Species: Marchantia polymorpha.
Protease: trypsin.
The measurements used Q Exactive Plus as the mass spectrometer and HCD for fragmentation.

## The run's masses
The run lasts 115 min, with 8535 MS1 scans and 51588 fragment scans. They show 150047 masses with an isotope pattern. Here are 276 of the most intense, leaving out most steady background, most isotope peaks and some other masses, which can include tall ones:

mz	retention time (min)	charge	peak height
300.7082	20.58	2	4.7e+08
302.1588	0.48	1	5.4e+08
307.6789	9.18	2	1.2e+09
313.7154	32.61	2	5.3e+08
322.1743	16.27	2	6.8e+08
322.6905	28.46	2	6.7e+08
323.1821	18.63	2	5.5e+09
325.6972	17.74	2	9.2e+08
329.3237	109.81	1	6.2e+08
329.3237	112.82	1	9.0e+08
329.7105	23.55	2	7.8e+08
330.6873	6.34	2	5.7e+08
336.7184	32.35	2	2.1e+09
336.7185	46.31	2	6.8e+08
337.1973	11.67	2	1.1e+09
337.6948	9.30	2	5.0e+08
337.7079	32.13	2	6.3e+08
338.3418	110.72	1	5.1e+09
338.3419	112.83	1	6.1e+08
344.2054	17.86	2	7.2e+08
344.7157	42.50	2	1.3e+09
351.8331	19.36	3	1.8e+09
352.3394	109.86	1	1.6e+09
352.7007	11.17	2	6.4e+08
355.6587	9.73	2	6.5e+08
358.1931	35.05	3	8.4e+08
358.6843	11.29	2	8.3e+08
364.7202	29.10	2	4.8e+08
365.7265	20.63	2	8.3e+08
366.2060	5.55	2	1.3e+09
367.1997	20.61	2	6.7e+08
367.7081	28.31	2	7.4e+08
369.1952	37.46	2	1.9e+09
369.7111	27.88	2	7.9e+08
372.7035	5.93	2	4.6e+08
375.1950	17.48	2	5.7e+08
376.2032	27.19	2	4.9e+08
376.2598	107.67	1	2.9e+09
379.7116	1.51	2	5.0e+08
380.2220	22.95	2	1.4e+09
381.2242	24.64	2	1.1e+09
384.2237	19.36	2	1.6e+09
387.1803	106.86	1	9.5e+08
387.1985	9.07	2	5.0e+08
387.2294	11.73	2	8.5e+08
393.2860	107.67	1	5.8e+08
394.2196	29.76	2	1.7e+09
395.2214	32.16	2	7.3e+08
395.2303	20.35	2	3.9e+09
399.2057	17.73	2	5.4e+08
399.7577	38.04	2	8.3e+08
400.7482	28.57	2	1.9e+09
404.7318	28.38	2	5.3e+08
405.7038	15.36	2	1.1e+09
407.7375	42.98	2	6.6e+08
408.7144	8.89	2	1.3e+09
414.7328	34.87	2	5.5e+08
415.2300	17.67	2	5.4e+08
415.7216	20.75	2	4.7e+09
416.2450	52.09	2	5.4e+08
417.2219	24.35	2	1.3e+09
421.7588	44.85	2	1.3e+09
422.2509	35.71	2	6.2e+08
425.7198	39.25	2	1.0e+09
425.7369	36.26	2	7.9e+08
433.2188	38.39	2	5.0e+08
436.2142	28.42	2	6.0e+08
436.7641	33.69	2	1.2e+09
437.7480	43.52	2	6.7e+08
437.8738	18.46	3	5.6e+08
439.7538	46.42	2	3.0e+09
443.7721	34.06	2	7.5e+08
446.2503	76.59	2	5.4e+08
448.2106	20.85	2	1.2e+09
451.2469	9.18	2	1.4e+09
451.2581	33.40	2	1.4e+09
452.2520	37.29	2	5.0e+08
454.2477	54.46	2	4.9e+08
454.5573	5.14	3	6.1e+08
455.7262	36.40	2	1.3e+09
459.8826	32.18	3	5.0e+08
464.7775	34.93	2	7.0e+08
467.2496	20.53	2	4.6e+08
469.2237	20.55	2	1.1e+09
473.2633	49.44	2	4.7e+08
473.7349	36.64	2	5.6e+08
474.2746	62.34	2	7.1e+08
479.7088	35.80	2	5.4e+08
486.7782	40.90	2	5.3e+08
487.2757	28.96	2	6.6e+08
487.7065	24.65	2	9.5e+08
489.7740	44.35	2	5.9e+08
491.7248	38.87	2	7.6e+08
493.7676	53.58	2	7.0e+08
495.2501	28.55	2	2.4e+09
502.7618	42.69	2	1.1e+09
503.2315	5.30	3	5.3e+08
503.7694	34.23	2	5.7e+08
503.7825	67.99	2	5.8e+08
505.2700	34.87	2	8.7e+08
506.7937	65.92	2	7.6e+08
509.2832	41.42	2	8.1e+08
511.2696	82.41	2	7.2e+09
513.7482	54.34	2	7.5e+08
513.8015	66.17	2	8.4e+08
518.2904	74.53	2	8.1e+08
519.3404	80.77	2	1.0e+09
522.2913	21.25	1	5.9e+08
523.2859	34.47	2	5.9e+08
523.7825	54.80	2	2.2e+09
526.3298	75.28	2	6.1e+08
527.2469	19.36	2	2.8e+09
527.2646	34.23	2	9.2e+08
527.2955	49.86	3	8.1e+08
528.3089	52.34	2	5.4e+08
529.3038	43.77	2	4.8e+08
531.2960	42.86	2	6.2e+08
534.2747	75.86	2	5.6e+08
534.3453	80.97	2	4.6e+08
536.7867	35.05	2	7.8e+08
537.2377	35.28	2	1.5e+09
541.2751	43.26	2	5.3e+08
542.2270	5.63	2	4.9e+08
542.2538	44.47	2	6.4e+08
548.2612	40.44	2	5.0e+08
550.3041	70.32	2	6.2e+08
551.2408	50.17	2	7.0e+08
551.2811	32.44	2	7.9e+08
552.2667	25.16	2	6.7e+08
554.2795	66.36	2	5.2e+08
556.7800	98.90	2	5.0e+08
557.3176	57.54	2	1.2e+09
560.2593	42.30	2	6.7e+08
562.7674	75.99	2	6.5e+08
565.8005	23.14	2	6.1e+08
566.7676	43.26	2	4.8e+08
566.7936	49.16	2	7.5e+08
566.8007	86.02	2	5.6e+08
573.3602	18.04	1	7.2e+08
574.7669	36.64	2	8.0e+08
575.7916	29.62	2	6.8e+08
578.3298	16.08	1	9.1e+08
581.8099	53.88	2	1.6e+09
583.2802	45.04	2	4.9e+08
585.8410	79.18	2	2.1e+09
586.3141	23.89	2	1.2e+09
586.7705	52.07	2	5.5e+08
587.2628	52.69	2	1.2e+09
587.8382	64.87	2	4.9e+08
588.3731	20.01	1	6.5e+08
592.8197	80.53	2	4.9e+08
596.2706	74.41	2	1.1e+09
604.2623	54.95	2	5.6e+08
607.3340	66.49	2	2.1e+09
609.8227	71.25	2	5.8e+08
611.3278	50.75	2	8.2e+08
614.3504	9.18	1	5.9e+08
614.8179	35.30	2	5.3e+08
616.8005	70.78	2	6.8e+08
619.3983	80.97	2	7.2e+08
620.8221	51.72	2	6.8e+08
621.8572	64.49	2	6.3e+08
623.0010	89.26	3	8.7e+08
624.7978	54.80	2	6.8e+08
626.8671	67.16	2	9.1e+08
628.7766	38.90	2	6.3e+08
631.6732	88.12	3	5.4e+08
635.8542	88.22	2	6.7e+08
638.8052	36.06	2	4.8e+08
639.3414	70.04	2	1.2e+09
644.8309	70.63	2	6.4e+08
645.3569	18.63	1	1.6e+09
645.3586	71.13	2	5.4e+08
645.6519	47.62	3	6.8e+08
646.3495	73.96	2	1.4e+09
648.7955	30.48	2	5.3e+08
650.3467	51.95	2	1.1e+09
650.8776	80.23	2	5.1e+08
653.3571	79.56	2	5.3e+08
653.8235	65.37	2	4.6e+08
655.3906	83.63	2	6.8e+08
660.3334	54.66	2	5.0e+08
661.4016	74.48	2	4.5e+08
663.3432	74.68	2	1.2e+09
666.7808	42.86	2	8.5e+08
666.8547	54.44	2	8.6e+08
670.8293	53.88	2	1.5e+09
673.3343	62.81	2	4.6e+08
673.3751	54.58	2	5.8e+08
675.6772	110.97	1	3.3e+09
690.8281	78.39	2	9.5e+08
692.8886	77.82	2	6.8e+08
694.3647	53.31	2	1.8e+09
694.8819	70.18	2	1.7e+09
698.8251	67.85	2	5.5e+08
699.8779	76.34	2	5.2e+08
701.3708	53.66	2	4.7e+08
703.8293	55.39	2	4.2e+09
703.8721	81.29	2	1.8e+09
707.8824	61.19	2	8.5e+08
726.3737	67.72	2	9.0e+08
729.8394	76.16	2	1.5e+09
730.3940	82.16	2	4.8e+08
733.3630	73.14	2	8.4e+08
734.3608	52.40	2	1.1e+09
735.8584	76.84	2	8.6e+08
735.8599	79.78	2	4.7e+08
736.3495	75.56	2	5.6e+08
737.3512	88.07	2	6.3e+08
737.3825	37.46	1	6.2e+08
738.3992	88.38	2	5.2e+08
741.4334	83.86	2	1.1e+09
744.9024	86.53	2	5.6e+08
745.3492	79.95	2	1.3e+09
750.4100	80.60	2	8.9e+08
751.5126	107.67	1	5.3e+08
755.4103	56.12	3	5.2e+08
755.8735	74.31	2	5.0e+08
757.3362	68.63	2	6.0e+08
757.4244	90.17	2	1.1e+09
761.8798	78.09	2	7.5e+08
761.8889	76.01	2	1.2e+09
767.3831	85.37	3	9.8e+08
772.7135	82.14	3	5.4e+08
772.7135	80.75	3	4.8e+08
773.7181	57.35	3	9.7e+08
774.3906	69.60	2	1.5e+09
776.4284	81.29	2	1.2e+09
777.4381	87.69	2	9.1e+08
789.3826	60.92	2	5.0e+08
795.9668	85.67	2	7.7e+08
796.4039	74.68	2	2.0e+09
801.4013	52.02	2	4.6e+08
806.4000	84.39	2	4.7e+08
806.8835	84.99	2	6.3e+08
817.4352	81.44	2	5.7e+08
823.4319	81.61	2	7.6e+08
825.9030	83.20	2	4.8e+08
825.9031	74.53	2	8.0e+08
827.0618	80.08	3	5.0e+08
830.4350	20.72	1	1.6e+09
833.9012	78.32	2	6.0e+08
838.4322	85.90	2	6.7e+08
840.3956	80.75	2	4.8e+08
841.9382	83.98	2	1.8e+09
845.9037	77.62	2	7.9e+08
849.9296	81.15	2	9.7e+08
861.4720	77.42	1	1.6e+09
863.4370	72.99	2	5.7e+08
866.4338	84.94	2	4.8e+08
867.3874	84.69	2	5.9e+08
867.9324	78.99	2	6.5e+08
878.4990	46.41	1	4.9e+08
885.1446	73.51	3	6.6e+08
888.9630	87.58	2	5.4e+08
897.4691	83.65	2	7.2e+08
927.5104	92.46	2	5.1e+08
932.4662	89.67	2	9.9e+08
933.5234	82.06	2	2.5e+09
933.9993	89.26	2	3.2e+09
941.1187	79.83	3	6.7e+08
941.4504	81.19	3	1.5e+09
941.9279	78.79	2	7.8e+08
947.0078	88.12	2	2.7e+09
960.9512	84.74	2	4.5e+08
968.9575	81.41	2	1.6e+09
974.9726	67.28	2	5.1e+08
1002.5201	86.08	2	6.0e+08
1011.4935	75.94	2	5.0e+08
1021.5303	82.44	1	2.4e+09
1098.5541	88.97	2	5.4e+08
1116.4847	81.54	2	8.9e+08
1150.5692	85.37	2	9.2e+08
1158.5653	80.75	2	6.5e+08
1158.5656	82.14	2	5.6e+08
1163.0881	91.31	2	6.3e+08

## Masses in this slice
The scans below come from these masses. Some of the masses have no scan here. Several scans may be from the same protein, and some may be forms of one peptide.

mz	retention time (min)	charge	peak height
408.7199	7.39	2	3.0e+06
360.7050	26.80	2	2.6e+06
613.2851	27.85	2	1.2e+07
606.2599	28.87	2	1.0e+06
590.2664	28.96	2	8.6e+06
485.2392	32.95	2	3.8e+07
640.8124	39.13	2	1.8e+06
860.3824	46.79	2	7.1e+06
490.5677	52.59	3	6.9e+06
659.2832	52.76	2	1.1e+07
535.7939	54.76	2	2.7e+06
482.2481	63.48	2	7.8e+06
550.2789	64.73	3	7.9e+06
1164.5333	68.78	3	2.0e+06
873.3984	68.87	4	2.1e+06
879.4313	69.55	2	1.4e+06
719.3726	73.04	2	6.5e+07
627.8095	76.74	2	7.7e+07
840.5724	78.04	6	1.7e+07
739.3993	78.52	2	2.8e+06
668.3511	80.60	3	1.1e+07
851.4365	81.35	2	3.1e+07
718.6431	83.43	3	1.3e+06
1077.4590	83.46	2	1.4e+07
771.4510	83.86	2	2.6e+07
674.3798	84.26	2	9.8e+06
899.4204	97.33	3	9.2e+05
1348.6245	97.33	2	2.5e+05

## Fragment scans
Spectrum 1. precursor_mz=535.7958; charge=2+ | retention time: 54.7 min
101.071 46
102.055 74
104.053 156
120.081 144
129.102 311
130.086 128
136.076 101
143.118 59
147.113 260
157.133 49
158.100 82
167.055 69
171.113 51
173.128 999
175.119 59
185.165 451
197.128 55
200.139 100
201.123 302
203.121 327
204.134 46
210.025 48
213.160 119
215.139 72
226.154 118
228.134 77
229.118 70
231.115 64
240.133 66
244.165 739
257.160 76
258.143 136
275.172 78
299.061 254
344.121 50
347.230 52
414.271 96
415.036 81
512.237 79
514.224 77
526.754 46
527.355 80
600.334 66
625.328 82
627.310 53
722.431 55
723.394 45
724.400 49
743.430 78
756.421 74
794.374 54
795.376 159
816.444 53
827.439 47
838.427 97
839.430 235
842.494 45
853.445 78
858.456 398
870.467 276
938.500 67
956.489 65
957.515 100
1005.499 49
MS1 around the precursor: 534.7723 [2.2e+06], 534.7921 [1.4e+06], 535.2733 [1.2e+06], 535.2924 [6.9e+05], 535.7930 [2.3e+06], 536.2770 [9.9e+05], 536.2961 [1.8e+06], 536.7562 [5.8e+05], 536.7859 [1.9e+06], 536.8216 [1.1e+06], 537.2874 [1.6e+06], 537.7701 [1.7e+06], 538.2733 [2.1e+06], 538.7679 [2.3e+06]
Peak identities: 147.11 [y1], 244.17 [y2], 414.27 [y4], 527.36 [y5], 756.42 [y7], 870.47 [y8], 201.12 [b2], 129.10 [y1-H2O], 130.09 [y1-NH3], 226.15 [y2-H2O], 853.45 [y8-NH3], 173.13 [a2], 344.12 [int NND]
Proposed sequence: SLNNDIGIPK [99%]

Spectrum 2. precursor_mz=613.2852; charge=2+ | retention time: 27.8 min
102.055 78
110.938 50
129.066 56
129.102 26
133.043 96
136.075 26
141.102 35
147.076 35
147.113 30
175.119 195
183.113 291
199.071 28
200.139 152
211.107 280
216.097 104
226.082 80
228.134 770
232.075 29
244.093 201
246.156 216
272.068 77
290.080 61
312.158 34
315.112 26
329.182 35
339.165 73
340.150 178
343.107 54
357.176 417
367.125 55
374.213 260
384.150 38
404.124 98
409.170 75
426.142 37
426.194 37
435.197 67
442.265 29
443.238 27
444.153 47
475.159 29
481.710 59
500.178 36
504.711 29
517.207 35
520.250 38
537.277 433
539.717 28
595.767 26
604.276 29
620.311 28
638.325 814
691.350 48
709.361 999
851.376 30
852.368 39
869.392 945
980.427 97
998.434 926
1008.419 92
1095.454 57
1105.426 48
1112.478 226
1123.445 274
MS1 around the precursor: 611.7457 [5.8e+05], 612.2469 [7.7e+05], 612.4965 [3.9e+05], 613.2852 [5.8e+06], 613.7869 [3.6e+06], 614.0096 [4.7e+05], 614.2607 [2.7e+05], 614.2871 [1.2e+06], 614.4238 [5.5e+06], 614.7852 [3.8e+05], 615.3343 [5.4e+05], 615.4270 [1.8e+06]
Peak identities: 175.12 [y1], 246.16 [y2], 374.21 [y3], 537.28 [y4], 638.33 [y5], 709.36 [y6], 869.39 [y7], 435.20 [y7++], 998.43 [y8], 1112.48 [y9], 228.13 [b2], 357.18 [b3], 517.21 [b4], 520.25 [y4-NH3], 620.31 [y5-H2O], 691.35 [y6-H2O], 851.38 [y7-H2O], 426.19 [y7-H2O++], 1095.45 [y9-NH3], 211.11 [b2-NH3], 339.17 [b3-H2O], 340.15 [b3-NH3], 500.18 [b4-NH3], 200.14 [a2], 329.18 [a3], 604.28 [parent-H2O++], 216.10 [int NE-CO], 226.08 [int NE-H2O], 232.08 [int C(cam)A], 244.09 [int NE], 272.07 [int EC(cam)-H2O], 290.08 [int EC(cam)], 404.12 [int NEC(cam)], 475.16 [int NEC(cam)A], 102.06 [immonium E], 133.04 [immonium C(cam)], 136.08 [immonium Y]
Proposed sequence: LNEC(cam)ATYQAR [99%]

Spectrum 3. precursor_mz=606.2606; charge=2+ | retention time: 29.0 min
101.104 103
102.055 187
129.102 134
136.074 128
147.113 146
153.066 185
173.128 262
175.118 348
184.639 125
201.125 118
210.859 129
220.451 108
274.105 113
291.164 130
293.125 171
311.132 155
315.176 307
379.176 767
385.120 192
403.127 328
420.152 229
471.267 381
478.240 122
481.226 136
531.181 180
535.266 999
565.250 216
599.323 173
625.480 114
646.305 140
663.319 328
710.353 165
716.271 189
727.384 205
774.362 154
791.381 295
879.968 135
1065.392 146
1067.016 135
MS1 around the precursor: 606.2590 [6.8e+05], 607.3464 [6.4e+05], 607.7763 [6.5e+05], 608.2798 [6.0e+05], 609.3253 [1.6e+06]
Peak identities: 175.12 [y1], 379.18 [y3], 478.24 [y4], 535.27 [y5], 663.32 [y6], 791.38 [y7], 274.11 [b3], 315.18 [y3-CH4SO], 471.27 [y5-CH4SO], 599.32 [y6-CH4SO], 646.31 [y6-NH3], 727.38 [y7-CH4SO], 774.36 [y7-NH3], 403.13 [b4-H2O], 531.18 [b5-H2O], 716.27 [b7-H2O], 102.06 [a1], 420.15 [int GSM(ox)Q]
Proposed sequence: EGSM(ox)QQGVGM(ox)R [99%]

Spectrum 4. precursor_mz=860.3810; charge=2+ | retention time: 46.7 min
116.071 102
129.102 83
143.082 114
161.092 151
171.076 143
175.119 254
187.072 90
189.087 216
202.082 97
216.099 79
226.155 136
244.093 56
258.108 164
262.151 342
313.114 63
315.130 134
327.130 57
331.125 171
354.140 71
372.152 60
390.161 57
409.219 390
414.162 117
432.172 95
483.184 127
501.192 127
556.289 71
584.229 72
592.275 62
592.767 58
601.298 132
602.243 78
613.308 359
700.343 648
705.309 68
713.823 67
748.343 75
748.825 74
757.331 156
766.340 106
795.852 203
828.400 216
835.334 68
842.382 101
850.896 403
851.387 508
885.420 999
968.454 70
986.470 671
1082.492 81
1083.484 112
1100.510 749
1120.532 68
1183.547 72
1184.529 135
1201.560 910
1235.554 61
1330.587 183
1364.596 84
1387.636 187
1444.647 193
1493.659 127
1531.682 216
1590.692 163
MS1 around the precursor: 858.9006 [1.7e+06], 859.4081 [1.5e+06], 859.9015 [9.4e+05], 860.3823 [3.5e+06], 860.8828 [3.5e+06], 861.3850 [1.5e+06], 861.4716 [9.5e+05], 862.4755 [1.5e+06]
Peak identities: 175.12 [y1], 262.15 [y2], 409.22 [y3], 556.29 [y4], 613.31 [y5], 700.34 [y6], 828.40 [y7], 885.42 [y8], 986.47 [y9], 1100.51 [y10], 1201.56 [y11], 1444.65 [y14], 1531.68 [y15], 766.34 [y15++], 189.09 [b2], 390.16 [b5], 968.45 [y9-H2O], 1082.49 [y10-H2O], 1083.48 [y10-NH3], 1183.55 [y11-H2O], 1184.53 [y11-NH3], 592.28 [y11-H2O++], 592.77 [y11-NH3++], 713.82 [y14-H2O++], 757.33 [y15-H2O++], 171.08 [b2-H2O], 258.11 [b3-H2O], 315.13 [b4-H2O], 372.15 [b5-H2O], 501.19 [b6-H2O], 602.24 [b7-H2O], 161.09 [a2], 187.07 [int GE], 202.08 [int SGG], 216.10 [int TN], 244.09 [int GGE], 331.13 [int SGGE]
Proposed sequence: STSGGETNTGQSGFFSR [99%]

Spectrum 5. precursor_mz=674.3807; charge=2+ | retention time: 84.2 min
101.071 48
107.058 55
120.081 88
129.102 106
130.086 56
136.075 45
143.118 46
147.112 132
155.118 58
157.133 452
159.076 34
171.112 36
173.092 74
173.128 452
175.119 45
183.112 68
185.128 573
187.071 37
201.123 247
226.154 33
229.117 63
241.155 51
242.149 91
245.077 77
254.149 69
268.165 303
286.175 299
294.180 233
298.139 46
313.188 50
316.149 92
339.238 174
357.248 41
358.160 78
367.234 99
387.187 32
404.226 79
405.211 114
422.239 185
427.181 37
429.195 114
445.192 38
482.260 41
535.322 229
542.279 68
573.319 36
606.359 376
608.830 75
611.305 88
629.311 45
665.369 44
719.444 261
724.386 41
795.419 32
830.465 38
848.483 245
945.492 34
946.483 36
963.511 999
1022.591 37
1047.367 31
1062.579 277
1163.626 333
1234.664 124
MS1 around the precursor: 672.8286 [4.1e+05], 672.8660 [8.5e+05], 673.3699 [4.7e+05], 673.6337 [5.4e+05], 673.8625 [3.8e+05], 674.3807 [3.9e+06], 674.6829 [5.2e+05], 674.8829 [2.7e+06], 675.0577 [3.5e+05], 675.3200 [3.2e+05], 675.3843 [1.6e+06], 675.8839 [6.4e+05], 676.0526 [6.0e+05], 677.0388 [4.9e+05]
Peak identities: 147.11 [y1], 294.18 [y2], 422.24 [y3], 535.32 [y4], 606.36 [y5], 719.44 [y6], 848.48 [y7], 963.51 [y8], 482.26 [y8++], 1062.58 [y9], 1163.63 [y10], 1234.66 [y11], 185.13 [b2], 286.18 [b3], 629.31 [b6], 129.10 [y1-H2O], 130.09 [y1-NH3], 404.23 [y3-H2O], 405.21 [y3-NH3], 945.49 [y8-H2O], 946.48 [y8-NH3], 608.83 [y11-H2O++], 268.17 [b3-H2O], 367.23 [b4-H2O], 611.31 [b6-H2O], 724.39 [b7-H2O], 795.42 [b8-H2O], 157.13 [a2], 665.37 [parent-H2O++], 173.09 [int AT], 173.13 [int TV-CO], 183.11 [int TV-H2O], 201.12 [int TV], 242.15 [int LQ], 245.08 [int DE], 298.14 [int TVD-H2O], 313.19 [int ALQ], 316.15 [int TVD], 358.16 [int DEI], 387.19 [int ATVD], 429.20 [int DEIA], 445.19 [int TVDE], 101.07 [immonium Q], 120.08 [immonium F]
Proposed sequence: LATVDEIALQFK [99%]

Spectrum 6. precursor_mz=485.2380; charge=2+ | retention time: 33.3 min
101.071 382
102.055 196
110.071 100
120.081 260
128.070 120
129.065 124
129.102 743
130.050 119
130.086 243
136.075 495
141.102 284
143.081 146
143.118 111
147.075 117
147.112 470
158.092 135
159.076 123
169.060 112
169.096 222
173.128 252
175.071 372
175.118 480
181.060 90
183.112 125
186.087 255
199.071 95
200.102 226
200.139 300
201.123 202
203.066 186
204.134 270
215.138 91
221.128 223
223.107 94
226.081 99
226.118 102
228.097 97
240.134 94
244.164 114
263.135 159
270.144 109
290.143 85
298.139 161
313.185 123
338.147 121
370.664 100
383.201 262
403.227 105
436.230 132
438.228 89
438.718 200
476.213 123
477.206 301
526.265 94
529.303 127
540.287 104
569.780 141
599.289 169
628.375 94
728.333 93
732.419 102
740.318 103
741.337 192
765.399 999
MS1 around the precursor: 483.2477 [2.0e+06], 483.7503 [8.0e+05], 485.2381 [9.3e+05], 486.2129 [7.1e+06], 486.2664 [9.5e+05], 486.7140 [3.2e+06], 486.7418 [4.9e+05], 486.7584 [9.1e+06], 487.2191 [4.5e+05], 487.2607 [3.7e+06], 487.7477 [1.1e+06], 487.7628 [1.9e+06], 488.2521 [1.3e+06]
Peak identities: none made
Proposed sequence: no confident match

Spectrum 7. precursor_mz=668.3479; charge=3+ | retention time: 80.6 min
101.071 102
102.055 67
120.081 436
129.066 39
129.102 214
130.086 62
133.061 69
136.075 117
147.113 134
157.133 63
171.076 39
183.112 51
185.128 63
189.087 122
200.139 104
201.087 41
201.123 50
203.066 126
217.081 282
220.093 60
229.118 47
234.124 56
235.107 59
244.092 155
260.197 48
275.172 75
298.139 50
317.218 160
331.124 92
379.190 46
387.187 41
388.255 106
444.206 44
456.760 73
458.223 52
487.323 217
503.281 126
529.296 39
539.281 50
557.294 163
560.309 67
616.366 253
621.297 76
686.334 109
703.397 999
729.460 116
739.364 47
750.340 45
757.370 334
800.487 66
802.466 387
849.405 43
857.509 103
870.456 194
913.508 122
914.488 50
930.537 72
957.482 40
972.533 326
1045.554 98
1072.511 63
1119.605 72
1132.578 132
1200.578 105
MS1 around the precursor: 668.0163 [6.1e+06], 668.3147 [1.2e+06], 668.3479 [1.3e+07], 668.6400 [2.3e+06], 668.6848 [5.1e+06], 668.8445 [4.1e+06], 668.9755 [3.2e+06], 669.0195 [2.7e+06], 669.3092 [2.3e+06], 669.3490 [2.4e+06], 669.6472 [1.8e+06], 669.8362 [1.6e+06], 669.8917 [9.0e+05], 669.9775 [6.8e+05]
Peak identities: 147.11 [y1], 260.20 [y2], 317.22 [y3], 487.32 [y5], 616.37 [y6], 703.40 [y7], 802.47 [y8], 1045.55 [y10], 1132.58 [y11], 200.14 [b2], 458.22 [b4], 557.29 [b5], 686.33 [b6], 757.37 [b7], 379.19 [b7++], 870.46 [b8], 957.48 [b9], 1072.51 [b10], 1200.58 [b11], 129.10 [y1-H2O], 130.09 [y1-NH3], 913.51 [y9-NH3], 456.76 [y9-H2O++], 183.11 [b2-NH3], 539.28 [b5-H2O], 739.36 [b7-H2O], 529.30 [a5], 157.13 [int AL-CO], 185.13 [int AL], 189.09 [int SE-CO], 201.09 [int EA], 201.12 [int LS], 203.07 [int SD], 217.08 [int SE], 229.12 [int EV], 244.09 [int DQ], 331.12 [int SDQ], 387.19 [int KEE], 444.21 [int LSDQ], 101.07 [immonium Q], 102.06 [immonium E]
Proposed sequence: AKEEVEALSDQVSEGLGLK isolated at M+1 [99%]

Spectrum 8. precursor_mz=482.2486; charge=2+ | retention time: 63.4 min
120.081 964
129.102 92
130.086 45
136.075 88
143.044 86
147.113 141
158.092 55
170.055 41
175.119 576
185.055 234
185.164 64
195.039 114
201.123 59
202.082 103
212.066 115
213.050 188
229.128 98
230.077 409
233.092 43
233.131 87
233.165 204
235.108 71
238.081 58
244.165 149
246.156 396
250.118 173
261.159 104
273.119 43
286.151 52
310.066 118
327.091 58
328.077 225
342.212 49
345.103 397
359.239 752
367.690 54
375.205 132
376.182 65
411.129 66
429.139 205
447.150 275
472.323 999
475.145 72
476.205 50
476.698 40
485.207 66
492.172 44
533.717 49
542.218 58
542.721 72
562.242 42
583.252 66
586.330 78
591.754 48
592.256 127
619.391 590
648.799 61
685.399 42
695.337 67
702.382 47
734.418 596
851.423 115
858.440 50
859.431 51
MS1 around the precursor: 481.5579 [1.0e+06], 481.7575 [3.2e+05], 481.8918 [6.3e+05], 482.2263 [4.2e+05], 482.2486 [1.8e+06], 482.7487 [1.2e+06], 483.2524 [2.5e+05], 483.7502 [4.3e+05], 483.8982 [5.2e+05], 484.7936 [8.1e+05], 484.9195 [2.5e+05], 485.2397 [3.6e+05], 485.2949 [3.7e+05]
Peak identities: 175.12 [y1], 246.16 [y2], 359.24 [y3], 472.32 [y4], 619.39 [y5], 734.42 [y6], 230.08 [b2], 345.10 [b3], 492.17 [b4], 158.09 [y1-NH3], 229.13 [y2-NH3], 342.21 [y3-NH3], 212.07 [b2-H2O], 213.05 [b2-NH3], 327.09 [b3-H2O], 328.08 [b3-NH3], 475.15 [b4-NH3], 202.08 [a2], 233.17 [int FL-CO], 261.16 [int FL], 120.08 [immonium F]
Proposed sequence: DNDFLIAR [99%]

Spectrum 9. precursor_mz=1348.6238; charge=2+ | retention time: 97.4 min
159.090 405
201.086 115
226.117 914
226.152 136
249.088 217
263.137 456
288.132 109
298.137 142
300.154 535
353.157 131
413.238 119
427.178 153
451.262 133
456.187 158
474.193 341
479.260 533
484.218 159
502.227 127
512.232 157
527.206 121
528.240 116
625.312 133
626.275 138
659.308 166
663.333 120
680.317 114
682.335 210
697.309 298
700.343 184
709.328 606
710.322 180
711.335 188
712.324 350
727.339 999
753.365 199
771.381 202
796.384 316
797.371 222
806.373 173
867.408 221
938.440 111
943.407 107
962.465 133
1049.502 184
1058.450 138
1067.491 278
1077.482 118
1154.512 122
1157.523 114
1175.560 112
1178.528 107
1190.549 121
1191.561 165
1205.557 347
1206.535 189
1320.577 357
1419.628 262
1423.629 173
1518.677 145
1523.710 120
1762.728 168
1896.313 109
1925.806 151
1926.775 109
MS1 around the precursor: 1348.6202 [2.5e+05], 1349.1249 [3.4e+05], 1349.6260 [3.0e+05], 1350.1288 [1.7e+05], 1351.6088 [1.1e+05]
Peak identities: 263.14 [y2], 659.31 [y6], 806.37 [y7], 962.47 [y9], 1077.48 [y10], 1205.56 [y12], 1320.58 [y13], 1419.63 [y14], 710.32 [y14++], 1925.81 [y18], 300.15 [b3], 413.24 [b4], 700.34 [b7], 771.38 [b8], 1178.53 [b11], 625.31 [b6-H2O], 682.34 [b7-H2O], 753.37 [b8-H2O]
Proposed sequence: ADLLTEGAYDEVVDGADGVFHTASPF [99%]

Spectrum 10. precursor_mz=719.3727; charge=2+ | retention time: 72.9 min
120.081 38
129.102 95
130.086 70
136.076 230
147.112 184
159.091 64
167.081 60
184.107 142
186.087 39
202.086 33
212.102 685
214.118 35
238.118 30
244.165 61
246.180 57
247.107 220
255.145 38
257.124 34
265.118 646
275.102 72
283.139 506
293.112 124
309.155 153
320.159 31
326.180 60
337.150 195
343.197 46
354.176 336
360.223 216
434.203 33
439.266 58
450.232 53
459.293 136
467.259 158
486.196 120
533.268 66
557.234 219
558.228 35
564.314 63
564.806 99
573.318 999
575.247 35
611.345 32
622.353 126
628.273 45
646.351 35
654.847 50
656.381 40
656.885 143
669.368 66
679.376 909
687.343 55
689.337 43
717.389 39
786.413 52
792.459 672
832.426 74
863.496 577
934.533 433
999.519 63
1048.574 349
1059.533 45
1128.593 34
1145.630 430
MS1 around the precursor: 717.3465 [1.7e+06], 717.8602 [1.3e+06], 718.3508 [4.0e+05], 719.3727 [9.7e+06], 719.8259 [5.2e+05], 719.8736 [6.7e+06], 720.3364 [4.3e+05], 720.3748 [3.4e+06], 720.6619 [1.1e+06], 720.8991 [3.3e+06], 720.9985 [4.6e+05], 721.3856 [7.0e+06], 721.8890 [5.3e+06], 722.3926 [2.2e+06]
Peak identities: 147.11 [y1], 246.18 [y2], 360.22 [y3], 459.29 [y4], 622.35 [y5], 679.38 [y6], 792.46 [y7], 863.50 [y8], 934.53 [y9], 1048.57 [y10], 1145.63 [y11], 573.32 [y11++], 654.85 [y12++], 293.11 [b2], 575.25 [b5], 129.10 [y1-H2O], 130.09 [y1-NH3], 343.20 [y3-NH3], 1128.59 [y11-NH3], 564.81 [y11-NH3++], 275.10 [b2-H2O], 486.20 [b4-H2O], 557.23 [b5-H2O], 628.27 [b6-H2O], 265.12 [a2], 184.11 [int PN-CO], 186.09 [int NA], 212.10 [int PN], 214.12 [int VN], 257.12 [int NAA], 283.14 [int PNA], 320.16 [int GYV], 354.18 [int PNAA], 434.20 [int GYVN], 467.26 [int PNAAL], 136.08 [immonium Y]
Proposed sequence: EYPNAALGYVNVK [99%]

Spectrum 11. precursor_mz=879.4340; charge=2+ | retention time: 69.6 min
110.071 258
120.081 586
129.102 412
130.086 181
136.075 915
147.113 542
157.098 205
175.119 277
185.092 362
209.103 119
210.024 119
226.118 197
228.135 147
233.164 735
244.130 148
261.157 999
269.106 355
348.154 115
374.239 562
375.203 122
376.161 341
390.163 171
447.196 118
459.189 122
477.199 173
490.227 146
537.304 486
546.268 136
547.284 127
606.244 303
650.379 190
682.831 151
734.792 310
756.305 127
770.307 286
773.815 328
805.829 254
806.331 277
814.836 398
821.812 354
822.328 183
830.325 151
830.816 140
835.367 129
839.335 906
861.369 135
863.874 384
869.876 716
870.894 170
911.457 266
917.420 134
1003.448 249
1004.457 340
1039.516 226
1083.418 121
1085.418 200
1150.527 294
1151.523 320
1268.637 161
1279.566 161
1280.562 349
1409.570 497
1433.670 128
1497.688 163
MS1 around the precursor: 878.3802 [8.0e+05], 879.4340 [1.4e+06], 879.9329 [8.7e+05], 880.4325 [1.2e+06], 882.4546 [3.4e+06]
Peak identities: 147.11 [y1], 374.24 [y3], 537.30 [y4], 650.38 [y5], 911.46 [y7], 1039.52 [y8], 1268.64 [y10], 261.16 [b2], 375.20 [b3], 490.23 [b4], 1497.69 [b12], 129.10 [y1-H2O], 130.09 [y1-NH3], 244.13 [y2-NH3], 233.16 [a2], 120.08 [immonium F], 136.08 [immonium Y]
Proposed sequence: LFNDTQQNM(ox)LYLNK [99%]

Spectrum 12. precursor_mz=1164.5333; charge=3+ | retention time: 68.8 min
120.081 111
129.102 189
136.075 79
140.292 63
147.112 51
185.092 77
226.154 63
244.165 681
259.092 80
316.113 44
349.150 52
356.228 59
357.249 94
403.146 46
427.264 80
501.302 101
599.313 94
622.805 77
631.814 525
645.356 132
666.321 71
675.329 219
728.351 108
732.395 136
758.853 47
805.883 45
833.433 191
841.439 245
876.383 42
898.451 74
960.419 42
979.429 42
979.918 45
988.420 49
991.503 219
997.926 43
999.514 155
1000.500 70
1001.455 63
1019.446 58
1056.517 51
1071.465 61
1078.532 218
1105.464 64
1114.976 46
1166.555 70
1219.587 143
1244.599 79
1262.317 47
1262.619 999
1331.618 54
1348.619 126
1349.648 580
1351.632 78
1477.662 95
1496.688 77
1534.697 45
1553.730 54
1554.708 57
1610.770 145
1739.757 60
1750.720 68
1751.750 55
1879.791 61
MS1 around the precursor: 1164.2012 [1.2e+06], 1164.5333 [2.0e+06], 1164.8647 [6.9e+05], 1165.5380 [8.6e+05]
Peak identities: 147.11 [y1], 244.17 [y2], 357.25 [y3], 501.30 [y5], 645.36 [y7], 732.40 [y8], 833.43 [y9], 991.50 [y11], 1078.53 [y12], 1262.62 [y14], 631.81 [y14++], 1349.65 [y15], 675.33 [y15++], 1553.73 [y17], 1610.77 [y18], 805.88 [y18++], 1071.47 [y23++], 356.23 [b3], 427.26 [b4], 599.31 [b6], 728.35 [b7], 841.44 [b8], 898.45 [b9], 999.51 [b10], 1056.52 [b11], 1219.59 [b12], 1348.62 [b13], 1477.66 [b14], 1534.70 [b15], 1879.79 [b18], 129.10 [y1-H2O], 226.15 [y2-H2O], 1244.60 [y14-H2O], 622.81 [y14-H2O++], 1331.62 [b13-NH3], 758.85 [b15-H2O++], 960.42 [b19-NH3++], 988.42 [b20-H2O++], 1105.46 [b22-H2O++], 185.09 [int SP], 259.09 [int EE], 316.11 [int EEG], 349.15 [int GGFS], 403.15 [int EEGS], 120.08 [immonium F], 136.08 [immonium Y]
Proposed sequence: KVQAGDELGTGYEEGSEEGGFSPSSGTTSGSGSLPK isolated at M+2 [99%]

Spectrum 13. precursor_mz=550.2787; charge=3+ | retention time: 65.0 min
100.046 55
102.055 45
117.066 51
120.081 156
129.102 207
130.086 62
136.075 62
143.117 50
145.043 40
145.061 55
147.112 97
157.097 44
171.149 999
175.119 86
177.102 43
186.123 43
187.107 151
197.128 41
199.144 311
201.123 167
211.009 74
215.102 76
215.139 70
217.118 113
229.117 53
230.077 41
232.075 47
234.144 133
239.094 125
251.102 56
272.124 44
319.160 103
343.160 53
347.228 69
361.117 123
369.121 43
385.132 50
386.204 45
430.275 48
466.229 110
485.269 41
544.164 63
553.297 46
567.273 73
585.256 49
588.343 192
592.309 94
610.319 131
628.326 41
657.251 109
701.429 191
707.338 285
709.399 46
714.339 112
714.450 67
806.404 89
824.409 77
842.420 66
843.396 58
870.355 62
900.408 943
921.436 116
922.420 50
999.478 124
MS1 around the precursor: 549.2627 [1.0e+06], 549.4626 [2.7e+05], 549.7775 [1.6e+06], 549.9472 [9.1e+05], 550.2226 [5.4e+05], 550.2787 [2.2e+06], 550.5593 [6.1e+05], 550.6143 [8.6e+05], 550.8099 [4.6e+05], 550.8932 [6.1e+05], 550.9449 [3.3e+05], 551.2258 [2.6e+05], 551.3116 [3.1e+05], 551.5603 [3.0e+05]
Peak identities: 147.11 [y1], 234.14 [y2], 347.23 [y3], 592.31 [y5], 707.34 [y6], 806.40 [y7], 921.44 [y8], 628.33 [b6], 842.42 [b8], 129.10 [y1-H2O], 130.09 [y1-NH3], 217.12 [y2-NH3], 553.30 [b5-H2O], 610.32 [b6-H2O], 824.41 [b8-H2O], 102.06 [a1], 215.14 [a2], 272.12 [int GVD], 343.16 [int AGVD], 361.12 [int DNM], 386.20 [int KEAG]
Proposed sequence: ELKEAGVDVDNMISK isolated at M+1 [90%]
Probable second peptide in the scan: VVGEFTFGDK, 2+, precursor 549.78. Ions: 199.14 [b2], 319.16 [y3], 466.23 [y4], 567.27 [y5], 714.34 [y6], 900.41 [y8], 999.48 [y9]

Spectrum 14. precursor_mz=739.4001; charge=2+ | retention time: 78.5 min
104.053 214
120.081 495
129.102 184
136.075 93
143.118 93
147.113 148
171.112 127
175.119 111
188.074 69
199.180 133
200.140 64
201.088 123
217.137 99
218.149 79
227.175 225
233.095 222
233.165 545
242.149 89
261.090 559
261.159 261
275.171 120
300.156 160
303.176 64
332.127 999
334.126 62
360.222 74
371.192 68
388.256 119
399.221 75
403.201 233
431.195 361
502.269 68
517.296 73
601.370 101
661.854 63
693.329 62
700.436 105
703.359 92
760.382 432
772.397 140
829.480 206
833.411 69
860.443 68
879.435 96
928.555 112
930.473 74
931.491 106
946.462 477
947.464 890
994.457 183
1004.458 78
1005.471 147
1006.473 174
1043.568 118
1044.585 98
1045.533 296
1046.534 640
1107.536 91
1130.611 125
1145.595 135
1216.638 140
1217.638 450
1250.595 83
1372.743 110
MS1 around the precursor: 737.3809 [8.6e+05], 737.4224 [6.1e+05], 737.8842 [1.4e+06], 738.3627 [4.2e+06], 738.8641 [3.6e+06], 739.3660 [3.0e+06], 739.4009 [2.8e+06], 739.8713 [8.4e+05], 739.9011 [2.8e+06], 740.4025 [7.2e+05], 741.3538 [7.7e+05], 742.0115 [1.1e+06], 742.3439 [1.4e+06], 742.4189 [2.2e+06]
Peak identities: 147.11 [y1], 218.15 [y2], 360.22 [y4], 601.37 [y6], 700.44 [y7], 829.48 [y8], 928.56 [y9], 1043.57 [y10], 1130.61 [y11], 1217.64 [y12], 261.16 [b2], 1005.47 [b9], 129.10 [y1-H2O], 200.14 [y2-H2O], 233.17 [a2], 120.08 [immonium F], 1006.47 [b9 M+1]
Proposed sequence: LFSSDVEVQLAAAK [99%]
Probable second peptide in the scan: MEAVVWGGEELGAK, 2+, precursor 738.36. Ions: 261.09 [b2], 275.17 [y3], 332.13 [b3], 388.26 [y4], 431.20 [b4], 517.30 [y5], 703.36 [y7], 760.38 [y8], 946.46 [y9], 1045.53 [y10]

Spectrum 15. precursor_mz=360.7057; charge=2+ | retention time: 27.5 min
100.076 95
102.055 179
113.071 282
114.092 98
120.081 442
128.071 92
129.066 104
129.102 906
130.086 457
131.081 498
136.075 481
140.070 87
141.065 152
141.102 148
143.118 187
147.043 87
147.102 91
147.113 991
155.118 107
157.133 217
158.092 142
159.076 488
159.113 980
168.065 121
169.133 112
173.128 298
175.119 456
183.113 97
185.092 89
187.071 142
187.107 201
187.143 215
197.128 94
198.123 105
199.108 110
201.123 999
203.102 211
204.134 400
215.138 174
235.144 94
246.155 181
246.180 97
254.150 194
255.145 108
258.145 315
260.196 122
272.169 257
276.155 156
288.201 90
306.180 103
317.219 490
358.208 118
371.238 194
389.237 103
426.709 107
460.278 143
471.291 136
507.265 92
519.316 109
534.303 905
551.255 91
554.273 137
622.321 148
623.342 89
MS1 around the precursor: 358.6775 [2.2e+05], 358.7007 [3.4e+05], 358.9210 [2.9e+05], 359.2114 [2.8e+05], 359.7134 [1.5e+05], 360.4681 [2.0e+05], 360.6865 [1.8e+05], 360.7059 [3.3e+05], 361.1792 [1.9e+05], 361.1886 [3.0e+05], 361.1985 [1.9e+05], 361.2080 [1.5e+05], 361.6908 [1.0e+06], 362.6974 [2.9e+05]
Peak identities: none made
Proposed sequence: unassigned

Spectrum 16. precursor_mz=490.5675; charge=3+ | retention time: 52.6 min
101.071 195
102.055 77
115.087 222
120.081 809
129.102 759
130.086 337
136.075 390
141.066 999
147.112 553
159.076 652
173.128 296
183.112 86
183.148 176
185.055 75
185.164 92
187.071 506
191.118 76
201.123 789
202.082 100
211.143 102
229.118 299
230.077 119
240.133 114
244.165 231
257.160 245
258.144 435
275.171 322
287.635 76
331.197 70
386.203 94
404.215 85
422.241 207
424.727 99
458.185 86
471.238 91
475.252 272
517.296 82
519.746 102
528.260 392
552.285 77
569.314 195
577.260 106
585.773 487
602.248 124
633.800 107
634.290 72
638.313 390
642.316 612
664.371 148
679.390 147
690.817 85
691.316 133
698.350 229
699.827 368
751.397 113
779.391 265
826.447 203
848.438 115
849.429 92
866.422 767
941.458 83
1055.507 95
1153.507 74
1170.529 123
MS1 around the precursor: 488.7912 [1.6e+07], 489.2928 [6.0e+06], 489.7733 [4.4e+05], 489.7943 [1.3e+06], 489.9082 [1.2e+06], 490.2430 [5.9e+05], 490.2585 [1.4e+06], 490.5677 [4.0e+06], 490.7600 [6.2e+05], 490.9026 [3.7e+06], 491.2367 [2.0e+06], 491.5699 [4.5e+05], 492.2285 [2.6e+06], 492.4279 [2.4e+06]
Peak identities: 147.11 [y1], 275.17 [y2], 422.24 [y3], 569.31 [y4], 698.35 [y5], 826.45 [y6], 941.46 [y7], 471.24 [y7++], 1055.51 [y8], 528.26 [y8++], 1170.53 [y9], 585.77 [y9++], 642.32 [y10++], 699.83 [y11++], 187.07 [b2], 129.10 [y1-H2O], 130.09 [y1-NH3], 257.16 [y2-H2O], 258.14 [y2-NH3], 552.29 [y4-NH3], 519.75 [y8-NH3++], 1153.51 [y9-NH3], 577.26 [y9-NH3++], 633.80 [y10-NH3++], 690.82 [y11-H2O++], 691.32 [y11-NH3++], 159.08 [a2], 201.12 [int DL-CO], 202.08 [int DN-CO], 229.12 [int DL], 230.08 [int DN], 458.19 [int DLDN], 101.07 [immonium Q], 102.06 [immonium E], 120.08 [immonium F]
Proposed sequence: ADLDNDKEFFQK [99%]
Probable second peptide in the scan: FADQGTPLYGSSPK, 3+, precursor 489.91. Ions: 244.17 [y2], 331.20 [y3], 475.25 [y5], 638.31 [y6], 751.40 [y7]

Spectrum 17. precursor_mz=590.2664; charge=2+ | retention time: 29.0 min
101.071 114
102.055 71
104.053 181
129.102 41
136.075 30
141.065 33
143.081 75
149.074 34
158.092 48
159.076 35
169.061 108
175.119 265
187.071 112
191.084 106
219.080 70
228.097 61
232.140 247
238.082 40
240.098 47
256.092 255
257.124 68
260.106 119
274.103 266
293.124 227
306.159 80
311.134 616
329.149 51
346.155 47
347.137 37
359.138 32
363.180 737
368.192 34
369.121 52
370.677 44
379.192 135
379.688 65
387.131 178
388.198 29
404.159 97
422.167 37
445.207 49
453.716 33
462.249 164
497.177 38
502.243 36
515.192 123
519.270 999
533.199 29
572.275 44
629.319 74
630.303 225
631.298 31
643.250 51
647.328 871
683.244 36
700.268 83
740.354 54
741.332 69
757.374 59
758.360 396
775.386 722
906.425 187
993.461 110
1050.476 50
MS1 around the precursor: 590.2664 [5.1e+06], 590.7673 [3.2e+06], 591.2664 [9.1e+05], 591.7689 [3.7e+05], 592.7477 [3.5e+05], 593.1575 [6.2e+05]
Peak identities: 175.12 [y1], 306.16 [y2], 363.18 [y3], 462.25 [y4], 519.27 [y5], 647.33 [y6], 775.39 [y7], 388.20 [y7++], 906.43 [y8], 453.72 [y8++], 993.46 [y9], 1050.48 [y10], 187.07 [b2], 274.10 [b3], 533.20 [b5], 158.09 [y1-NH3], 346.16 [y3-NH3], 502.24 [y5-NH3], 630.30 [y6-NH3], 758.36 [y7-NH3], 379.69 [y7-NH3++], 445.21 [y8-NH3++], 169.06 [b2-H2O], 256.09 [b3-H2O], 387.13 [b4-H2O], 515.19 [b5-H2O], 643.25 [b6-H2O], 700.27 [b7-H2O], 102.06 [a1], 159.08 [a2], 191.08 [int SM-CO], 219.08 [int SM], 257.12 [int QQ], 260.11 [int MQ], 347.14 [int SMQ], 404.16 [int GSMQ], 101.07 [immonium Q], 104.05 [immonium M]
Proposed sequence: EGSMQQGVGMR [99%]

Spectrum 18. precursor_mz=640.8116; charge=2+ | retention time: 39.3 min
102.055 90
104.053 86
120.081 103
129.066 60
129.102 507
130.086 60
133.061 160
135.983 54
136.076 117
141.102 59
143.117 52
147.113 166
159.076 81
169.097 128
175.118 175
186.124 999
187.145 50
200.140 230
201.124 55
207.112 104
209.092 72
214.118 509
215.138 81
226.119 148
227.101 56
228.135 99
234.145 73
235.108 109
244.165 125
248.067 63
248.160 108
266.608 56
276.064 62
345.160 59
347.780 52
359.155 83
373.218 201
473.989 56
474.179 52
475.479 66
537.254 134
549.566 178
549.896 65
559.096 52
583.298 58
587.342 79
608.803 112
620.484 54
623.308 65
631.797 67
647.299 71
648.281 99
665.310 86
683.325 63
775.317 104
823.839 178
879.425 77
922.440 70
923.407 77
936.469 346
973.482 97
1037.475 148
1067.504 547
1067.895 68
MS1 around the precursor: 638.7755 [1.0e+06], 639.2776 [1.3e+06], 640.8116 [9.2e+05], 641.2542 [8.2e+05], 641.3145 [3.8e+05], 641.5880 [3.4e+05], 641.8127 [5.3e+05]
Peak identities: 147.11 [y1], 248.16 [y2], 537.25 [y5], 665.31 [y6], 936.47 [y9], 1067.50 [y10], 214.12 [b2], 345.16 [b3], 129.10 [y1-H2O], 130.09 [y1-NH3], 647.30 [y6-H2O], 648.28 [y6-NH3], 186.12 [a2], 631.80 [parent-H2O++], 159.08 [int GT], 187.15 [int TI-CO], 215.14 [int TI], 104.05 [immonium M]
Proposed sequence: NVMGTIQSSDTK [99%]

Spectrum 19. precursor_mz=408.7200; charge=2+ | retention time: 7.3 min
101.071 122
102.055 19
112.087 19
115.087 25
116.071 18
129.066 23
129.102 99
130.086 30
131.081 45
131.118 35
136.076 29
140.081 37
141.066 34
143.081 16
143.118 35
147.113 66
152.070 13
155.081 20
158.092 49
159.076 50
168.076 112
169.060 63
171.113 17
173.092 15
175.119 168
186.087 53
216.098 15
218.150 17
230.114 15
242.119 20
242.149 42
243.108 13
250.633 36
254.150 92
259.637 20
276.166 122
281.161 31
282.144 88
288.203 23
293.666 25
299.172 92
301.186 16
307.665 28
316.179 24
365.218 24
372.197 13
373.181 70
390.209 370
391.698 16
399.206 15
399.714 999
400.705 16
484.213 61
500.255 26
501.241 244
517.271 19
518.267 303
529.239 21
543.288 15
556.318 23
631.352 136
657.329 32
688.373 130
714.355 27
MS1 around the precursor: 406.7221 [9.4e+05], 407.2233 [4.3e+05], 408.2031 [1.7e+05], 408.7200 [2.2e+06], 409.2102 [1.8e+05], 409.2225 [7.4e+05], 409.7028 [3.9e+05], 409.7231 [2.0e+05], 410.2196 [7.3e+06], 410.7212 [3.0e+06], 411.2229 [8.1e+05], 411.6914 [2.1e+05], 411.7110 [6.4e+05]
Peak identities: 175.12 [y1], 276.17 [y2], 390.21 [y3], 518.27 [y4], 259.64 [y4++], 631.35 [y5], 316.18 [y5++], 688.37 [y6], 186.09 [b2], 299.17 [b3], 372.20 [y3-H2O], 373.18 [y3-NH3], 500.26 [y4-H2O], 501.24 [y4-NH3], 250.63 [y4-H2O++], 307.67 [y5-NH3++], 168.08 [b2-H2O], 169.06 [b2-NH3], 281.16 [b3-H2O], 282.14 [b3-NH3], 101.07 [a1], 158.09 [a2], 399.71 [parent-H2O++], 143.12 [int GL-CO], 171.11 [int GL], 216.10 [int NT], 242.15 [int LQ], 243.11 [int QN], 112.09 [immonium R-NH3]
Proposed sequence: QGLQNTR [99%]

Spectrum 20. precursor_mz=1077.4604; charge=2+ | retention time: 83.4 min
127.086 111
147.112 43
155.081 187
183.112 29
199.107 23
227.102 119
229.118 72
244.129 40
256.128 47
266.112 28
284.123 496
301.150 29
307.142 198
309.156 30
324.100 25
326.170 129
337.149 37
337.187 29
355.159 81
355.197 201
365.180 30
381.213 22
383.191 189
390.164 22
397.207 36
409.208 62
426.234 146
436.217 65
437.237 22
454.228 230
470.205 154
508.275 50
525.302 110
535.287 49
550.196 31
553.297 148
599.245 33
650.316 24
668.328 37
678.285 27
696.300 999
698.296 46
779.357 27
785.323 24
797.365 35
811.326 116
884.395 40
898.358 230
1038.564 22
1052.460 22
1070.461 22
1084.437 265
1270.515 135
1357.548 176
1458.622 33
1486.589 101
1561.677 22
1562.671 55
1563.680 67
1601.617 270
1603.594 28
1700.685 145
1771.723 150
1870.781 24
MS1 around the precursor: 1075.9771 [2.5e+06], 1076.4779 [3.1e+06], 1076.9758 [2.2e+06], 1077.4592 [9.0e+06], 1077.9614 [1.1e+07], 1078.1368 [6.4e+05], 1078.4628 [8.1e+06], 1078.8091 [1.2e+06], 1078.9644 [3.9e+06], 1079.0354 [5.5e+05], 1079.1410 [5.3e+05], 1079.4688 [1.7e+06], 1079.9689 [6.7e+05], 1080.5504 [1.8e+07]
Peak identities: 147.11 [y1], 307.14 [y2], 470.21 [y3], 599.25 [y4], 696.30 [y5], 811.33 [y6], 898.36 [y7], 1084.44 [y8], 1270.52 [y9], 1357.55 [y10], 1486.59 [y11], 1601.62 [y12], 1700.69 [y13], 1771.72 [y14], 1870.78 [y15], 155.08 [b2], 284.12 [b3], 383.19 [b4], 454.23 [b5], 553.30 [b6], 668.33 [b7], 797.37 [b8], 884.40 [b9], 1458.62 [b13], 678.29 [y5-H2O], 266.11 [b3-H2O], 365.18 [b4-H2O], 436.22 [b5-H2O], 535.29 [b6-H2O], 650.32 [b7-H2O], 779.36 [b8-H2O], 1052.46 [b10-H2O], 127.09 [a2], 256.13 [a3], 355.20 [a4], 426.23 [a5], 525.30 [a6], 199.11 [int PE-CO], 227.10 [int PE], 229.12 [int EV], 324.10 [int YC(cam)], 326.17 [int PEV], 390.16 [int PEY], 397.21 [int PEVA], 550.20 [int PEYC(cam)]
Proposed sequence: GPEVAVDESWWSDPEYC(cam)K [99%]

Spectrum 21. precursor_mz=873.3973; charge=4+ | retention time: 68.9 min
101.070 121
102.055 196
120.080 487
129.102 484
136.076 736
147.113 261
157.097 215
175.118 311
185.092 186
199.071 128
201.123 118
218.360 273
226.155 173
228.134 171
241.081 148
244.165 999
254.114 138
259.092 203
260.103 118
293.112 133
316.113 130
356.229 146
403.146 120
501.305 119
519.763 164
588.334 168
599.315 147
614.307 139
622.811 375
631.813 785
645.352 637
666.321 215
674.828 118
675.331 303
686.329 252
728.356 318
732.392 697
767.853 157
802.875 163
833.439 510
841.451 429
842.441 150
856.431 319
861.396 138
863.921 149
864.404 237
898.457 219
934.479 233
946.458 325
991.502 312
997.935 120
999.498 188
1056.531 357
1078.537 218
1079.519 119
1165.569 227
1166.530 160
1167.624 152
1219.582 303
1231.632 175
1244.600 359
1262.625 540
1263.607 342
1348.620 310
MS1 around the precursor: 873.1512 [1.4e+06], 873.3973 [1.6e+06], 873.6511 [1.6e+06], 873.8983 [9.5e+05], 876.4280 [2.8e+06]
Peak identities: 147.11 [y1], 244.17 [y2], 501.31 [y5], 588.33 [y6], 645.35 [y7], 732.39 [y8], 833.44 [y9], 934.48 [y10], 991.50 [y11], 1078.54 [y12], 1165.57 [y13], 1262.63 [y14], 631.81 [y14++], 675.33 [y15++], 356.23 [b3], 599.32 [b6], 728.36 [b7], 841.45 [b8], 898.46 [b9], 999.50 [b10], 1056.53 [b11], 1219.58 [b12], 1348.62 [b13], 674.83 [b13++], 767.85 [b15++], 129.10 [y1-H2O], 226.16 [y2-H2O], 1244.60 [y14-H2O], 622.81 [y14-H2O++], 861.40 [y19-H2O++], 997.94 [y22-H2O++], 519.76 [b11-H2O++], 157.10 [int SP-CO], 185.09 [int SP], 201.12 [int SL], 228.13 [int VQ], 241.08 [int EE-H2O], 259.09 [int EE], 293.11 [int YE], 316.11 [int EEG], 403.15 [int EEGS], 101.07 [immonium Q], 102.06 [immonium E], 120.08 [immonium F], 136.08 [immonium Y]
Proposed sequence: KVQAGDELGTGYEEGSEEGGFSPSSGTTSGSGSLPK isolated at M+1 [99%]

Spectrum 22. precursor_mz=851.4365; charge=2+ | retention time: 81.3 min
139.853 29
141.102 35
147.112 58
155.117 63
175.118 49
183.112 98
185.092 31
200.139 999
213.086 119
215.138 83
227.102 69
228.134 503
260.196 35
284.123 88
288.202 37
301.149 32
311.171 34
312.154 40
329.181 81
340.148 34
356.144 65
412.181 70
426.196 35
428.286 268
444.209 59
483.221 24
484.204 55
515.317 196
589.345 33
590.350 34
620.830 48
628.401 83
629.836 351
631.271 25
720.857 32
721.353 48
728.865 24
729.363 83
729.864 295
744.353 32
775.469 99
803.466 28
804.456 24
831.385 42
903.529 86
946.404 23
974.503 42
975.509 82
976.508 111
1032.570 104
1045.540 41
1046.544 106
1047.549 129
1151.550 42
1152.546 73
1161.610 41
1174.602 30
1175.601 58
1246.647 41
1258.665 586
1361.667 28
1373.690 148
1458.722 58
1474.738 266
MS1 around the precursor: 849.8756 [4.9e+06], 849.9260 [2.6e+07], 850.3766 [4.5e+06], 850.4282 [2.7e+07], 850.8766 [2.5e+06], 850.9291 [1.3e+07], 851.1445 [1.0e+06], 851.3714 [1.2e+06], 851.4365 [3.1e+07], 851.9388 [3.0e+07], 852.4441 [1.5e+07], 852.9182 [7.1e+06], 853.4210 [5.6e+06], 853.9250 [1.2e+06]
Peak identities: 147.11 [y1], 260.20 [y2], 428.29 [y4], 515.32 [y5], 628.40 [y6], 775.47 [y7], 903.53 [y8], 1032.57 [y9], 1161.61 [y10], 1258.67 [y11], 629.84 [y11++], 1373.69 [y12], 1474.74 [y13], 228.13 [b2], 329.18 [b3], 444.21 [b4], 620.83 [y11-H2O++], 728.87 [y13-H2O++], 729.36 [y13-NH3++], 311.17 [b3-H2O], 312.15 [b3-NH3], 426.20 [b4-H2O], 200.14 [a2], 185.09 [int SP], 213.09 [int DP], 215.14 [int IT], 227.10 [int PE], 356.14 [int PEE], 484.20 [int PEEQ], 631.27 [int PEEQF], 744.35 [int PEEQFL]
Proposed sequence: NITDPEEQFLSPAIK [99%]

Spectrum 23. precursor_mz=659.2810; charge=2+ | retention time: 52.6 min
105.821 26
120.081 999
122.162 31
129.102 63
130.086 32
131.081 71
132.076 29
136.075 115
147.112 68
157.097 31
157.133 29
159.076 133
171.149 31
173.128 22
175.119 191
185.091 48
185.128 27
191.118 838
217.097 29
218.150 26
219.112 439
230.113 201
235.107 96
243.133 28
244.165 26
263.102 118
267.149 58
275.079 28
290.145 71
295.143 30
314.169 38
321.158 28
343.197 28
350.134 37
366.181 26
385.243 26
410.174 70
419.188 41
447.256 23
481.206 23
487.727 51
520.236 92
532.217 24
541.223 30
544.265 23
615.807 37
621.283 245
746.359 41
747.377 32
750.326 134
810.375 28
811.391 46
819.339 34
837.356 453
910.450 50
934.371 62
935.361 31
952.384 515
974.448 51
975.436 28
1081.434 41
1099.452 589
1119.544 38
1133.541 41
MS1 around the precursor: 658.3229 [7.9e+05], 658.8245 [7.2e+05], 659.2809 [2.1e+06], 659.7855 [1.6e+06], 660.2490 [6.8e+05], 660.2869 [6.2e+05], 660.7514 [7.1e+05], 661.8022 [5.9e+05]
Peak identities: 175.12 [y1], 290.15 [y2], 419.19 [y3], 520.24 [y4], 621.28 [y5], 750.33 [y6], 837.36 [y7], 952.38 [y8], 1099.45 [y9], 219.11 [b2], 366.18 [b3], 481.21 [b4], 819.34 [y7-H2O], 410.17 [y7-H2O++], 934.37 [y8-H2O], 935.36 [y8-NH3], 1081.43 [y9-H2O], 541.22 [y9-H2O++], 191.12 [a2], 235.11 [int FD-CO], 263.10 [int FD], 267.15 [int FF-CO], 295.14 [int FF], 350.13 [int FDS], 120.08 [immonium F]
Proposed sequence: AFFDSETTEDR [99%]

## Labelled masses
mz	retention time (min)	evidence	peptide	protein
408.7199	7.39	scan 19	QGLQNTR	starch synthase (A0A176WH60)
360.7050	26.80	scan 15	unknown	-
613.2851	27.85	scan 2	LNEC(cam)ATYQAR	SS18 N-terminal domain-containing protein (A0A176W0V8)
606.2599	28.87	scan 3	EGSM(ox)QQGVGM(ox)R	SS18 N-terminal domain-containing protein (A0A176W0V8)
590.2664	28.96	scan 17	EGSMQQGVGMR	SS18 N-terminal domain-containing protein (A0A176W0V8)
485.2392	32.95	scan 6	unknown	-
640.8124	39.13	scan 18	NVMGTIQSSDTK	PrpF protein (A0AAF6B2A2)
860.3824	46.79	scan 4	STSGGETNTGQSGFFSR	Low-temperature-induced 65 kDa protein (A0A176WLX3)
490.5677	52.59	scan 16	ADLDNDKEFFQK	PrpF protein (A0AAF6B2A2)
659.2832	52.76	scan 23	AFFDSETTEDR	Low-temperature-induced 65 kDa protein (A0A176WLX3)
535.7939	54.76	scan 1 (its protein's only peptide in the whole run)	SLNNDIGIPK	Alcohol dehydrogenase 4 (A0A176W181) (rests on one peptide)
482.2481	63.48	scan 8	DNDFLIAR	starch synthase (A0A176WH60)
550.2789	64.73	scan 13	ELKEAGVDVDNMISK isolated at M+1	-
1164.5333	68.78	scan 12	KVQAGDELGTGYEEGSEEGGFSPSSGTTSGSGSLPK isolated at M+2	Low-temperature-induced 65 kDa protein (A0A176WLX3)
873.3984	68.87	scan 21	KVQAGDELGTGYEEGSEEGGFSPSSGTTSGSGSLPK isolated at M+1	Low-temperature-induced 65 kDa protein (A0A176WLX3)
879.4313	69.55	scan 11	LFNDTQQNM(ox)LYLNK	starch synthase (A0A176WH60)
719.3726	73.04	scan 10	EYPNAALGYVNVK	NAD-dependent epimerase/dehydratase domain-containing protein (A0A176WF21)
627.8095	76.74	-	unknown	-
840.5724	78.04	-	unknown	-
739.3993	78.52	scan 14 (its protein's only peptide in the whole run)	LFSSDVEVQLAAAK	Proline iminopeptidase (A0AAF6AS49) (rests on one peptide)
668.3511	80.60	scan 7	AKEEVEALSDQVSEGLGLK isolated at M+1	Low-temperature-induced 65 kDa protein (A0A176WLX3)
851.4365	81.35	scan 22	NITDPEEQFLSPAIK	NAD-dependent epimerase/dehydratase domain-containing protein (A0A176WF21)
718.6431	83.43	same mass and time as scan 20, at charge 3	GPEVAVDESWWSDPEYC(cam)K	NAD-dependent epimerase/dehydratase domain-containing protein (A0A176WF21)
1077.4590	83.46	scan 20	GPEVAVDESWWSDPEYC(cam)K	NAD-dependent epimerase/dehydratase domain-containing protein (A0A176WF21)
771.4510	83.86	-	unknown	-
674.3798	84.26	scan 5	LATVDEIALQFK	PrpF protein (A0AAF6B2A2)
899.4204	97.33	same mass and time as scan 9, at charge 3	ADLLTEGAYDEVVDGADGVFHTASPF	NAD-dependent epimerase/dehydratase domain-containing protein (A0A176WF21)
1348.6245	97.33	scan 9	ADLLTEGAYDEVVDGADGVFHTASPF	NAD-dependent epimerase/dehydratase domain-containing protein (A0A176WF21)

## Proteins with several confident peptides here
- Scans 2, 3 and 17: 2 peptides of SS18 N-terminal domain-containing protein (AXG93_4118s1100, A0A176W0V8). These scans cover residues 41-50 and 178-188 of its 235 residues.
- Scans 4, 7, 12, 21 and 23: 4 peptides of Low-temperature-induced 65 kDa protein (AXG93_1921s1000, A0A176WLX3). These scans cover residues 175-221, 266-284 and 288-304 of its 321 residues.
- Scans 5, 16 and 18: 3 peptides of PrpF protein (Mp_3g18680, A0AAF6B2A2). These scans cover residues 46-57, 259-270 and 460-471 of its 479 residues.
- Scans 8, 11 and 19: 3 peptides of starch synthase (AXG93_3384s1460, A0A176WH60). These scans cover residues 46-59, 74-81 and 352-358 of its 659 residues.
- Scans 9, 10, 20 and 22: 4 peptides of NAD-dependent epimerase/dehydratase domain-containing protein (AXG93_402s1490, A0A176WF21). These scans cover residues 64-89, 93-107, 142-159 and 221-233 of its 328 residues.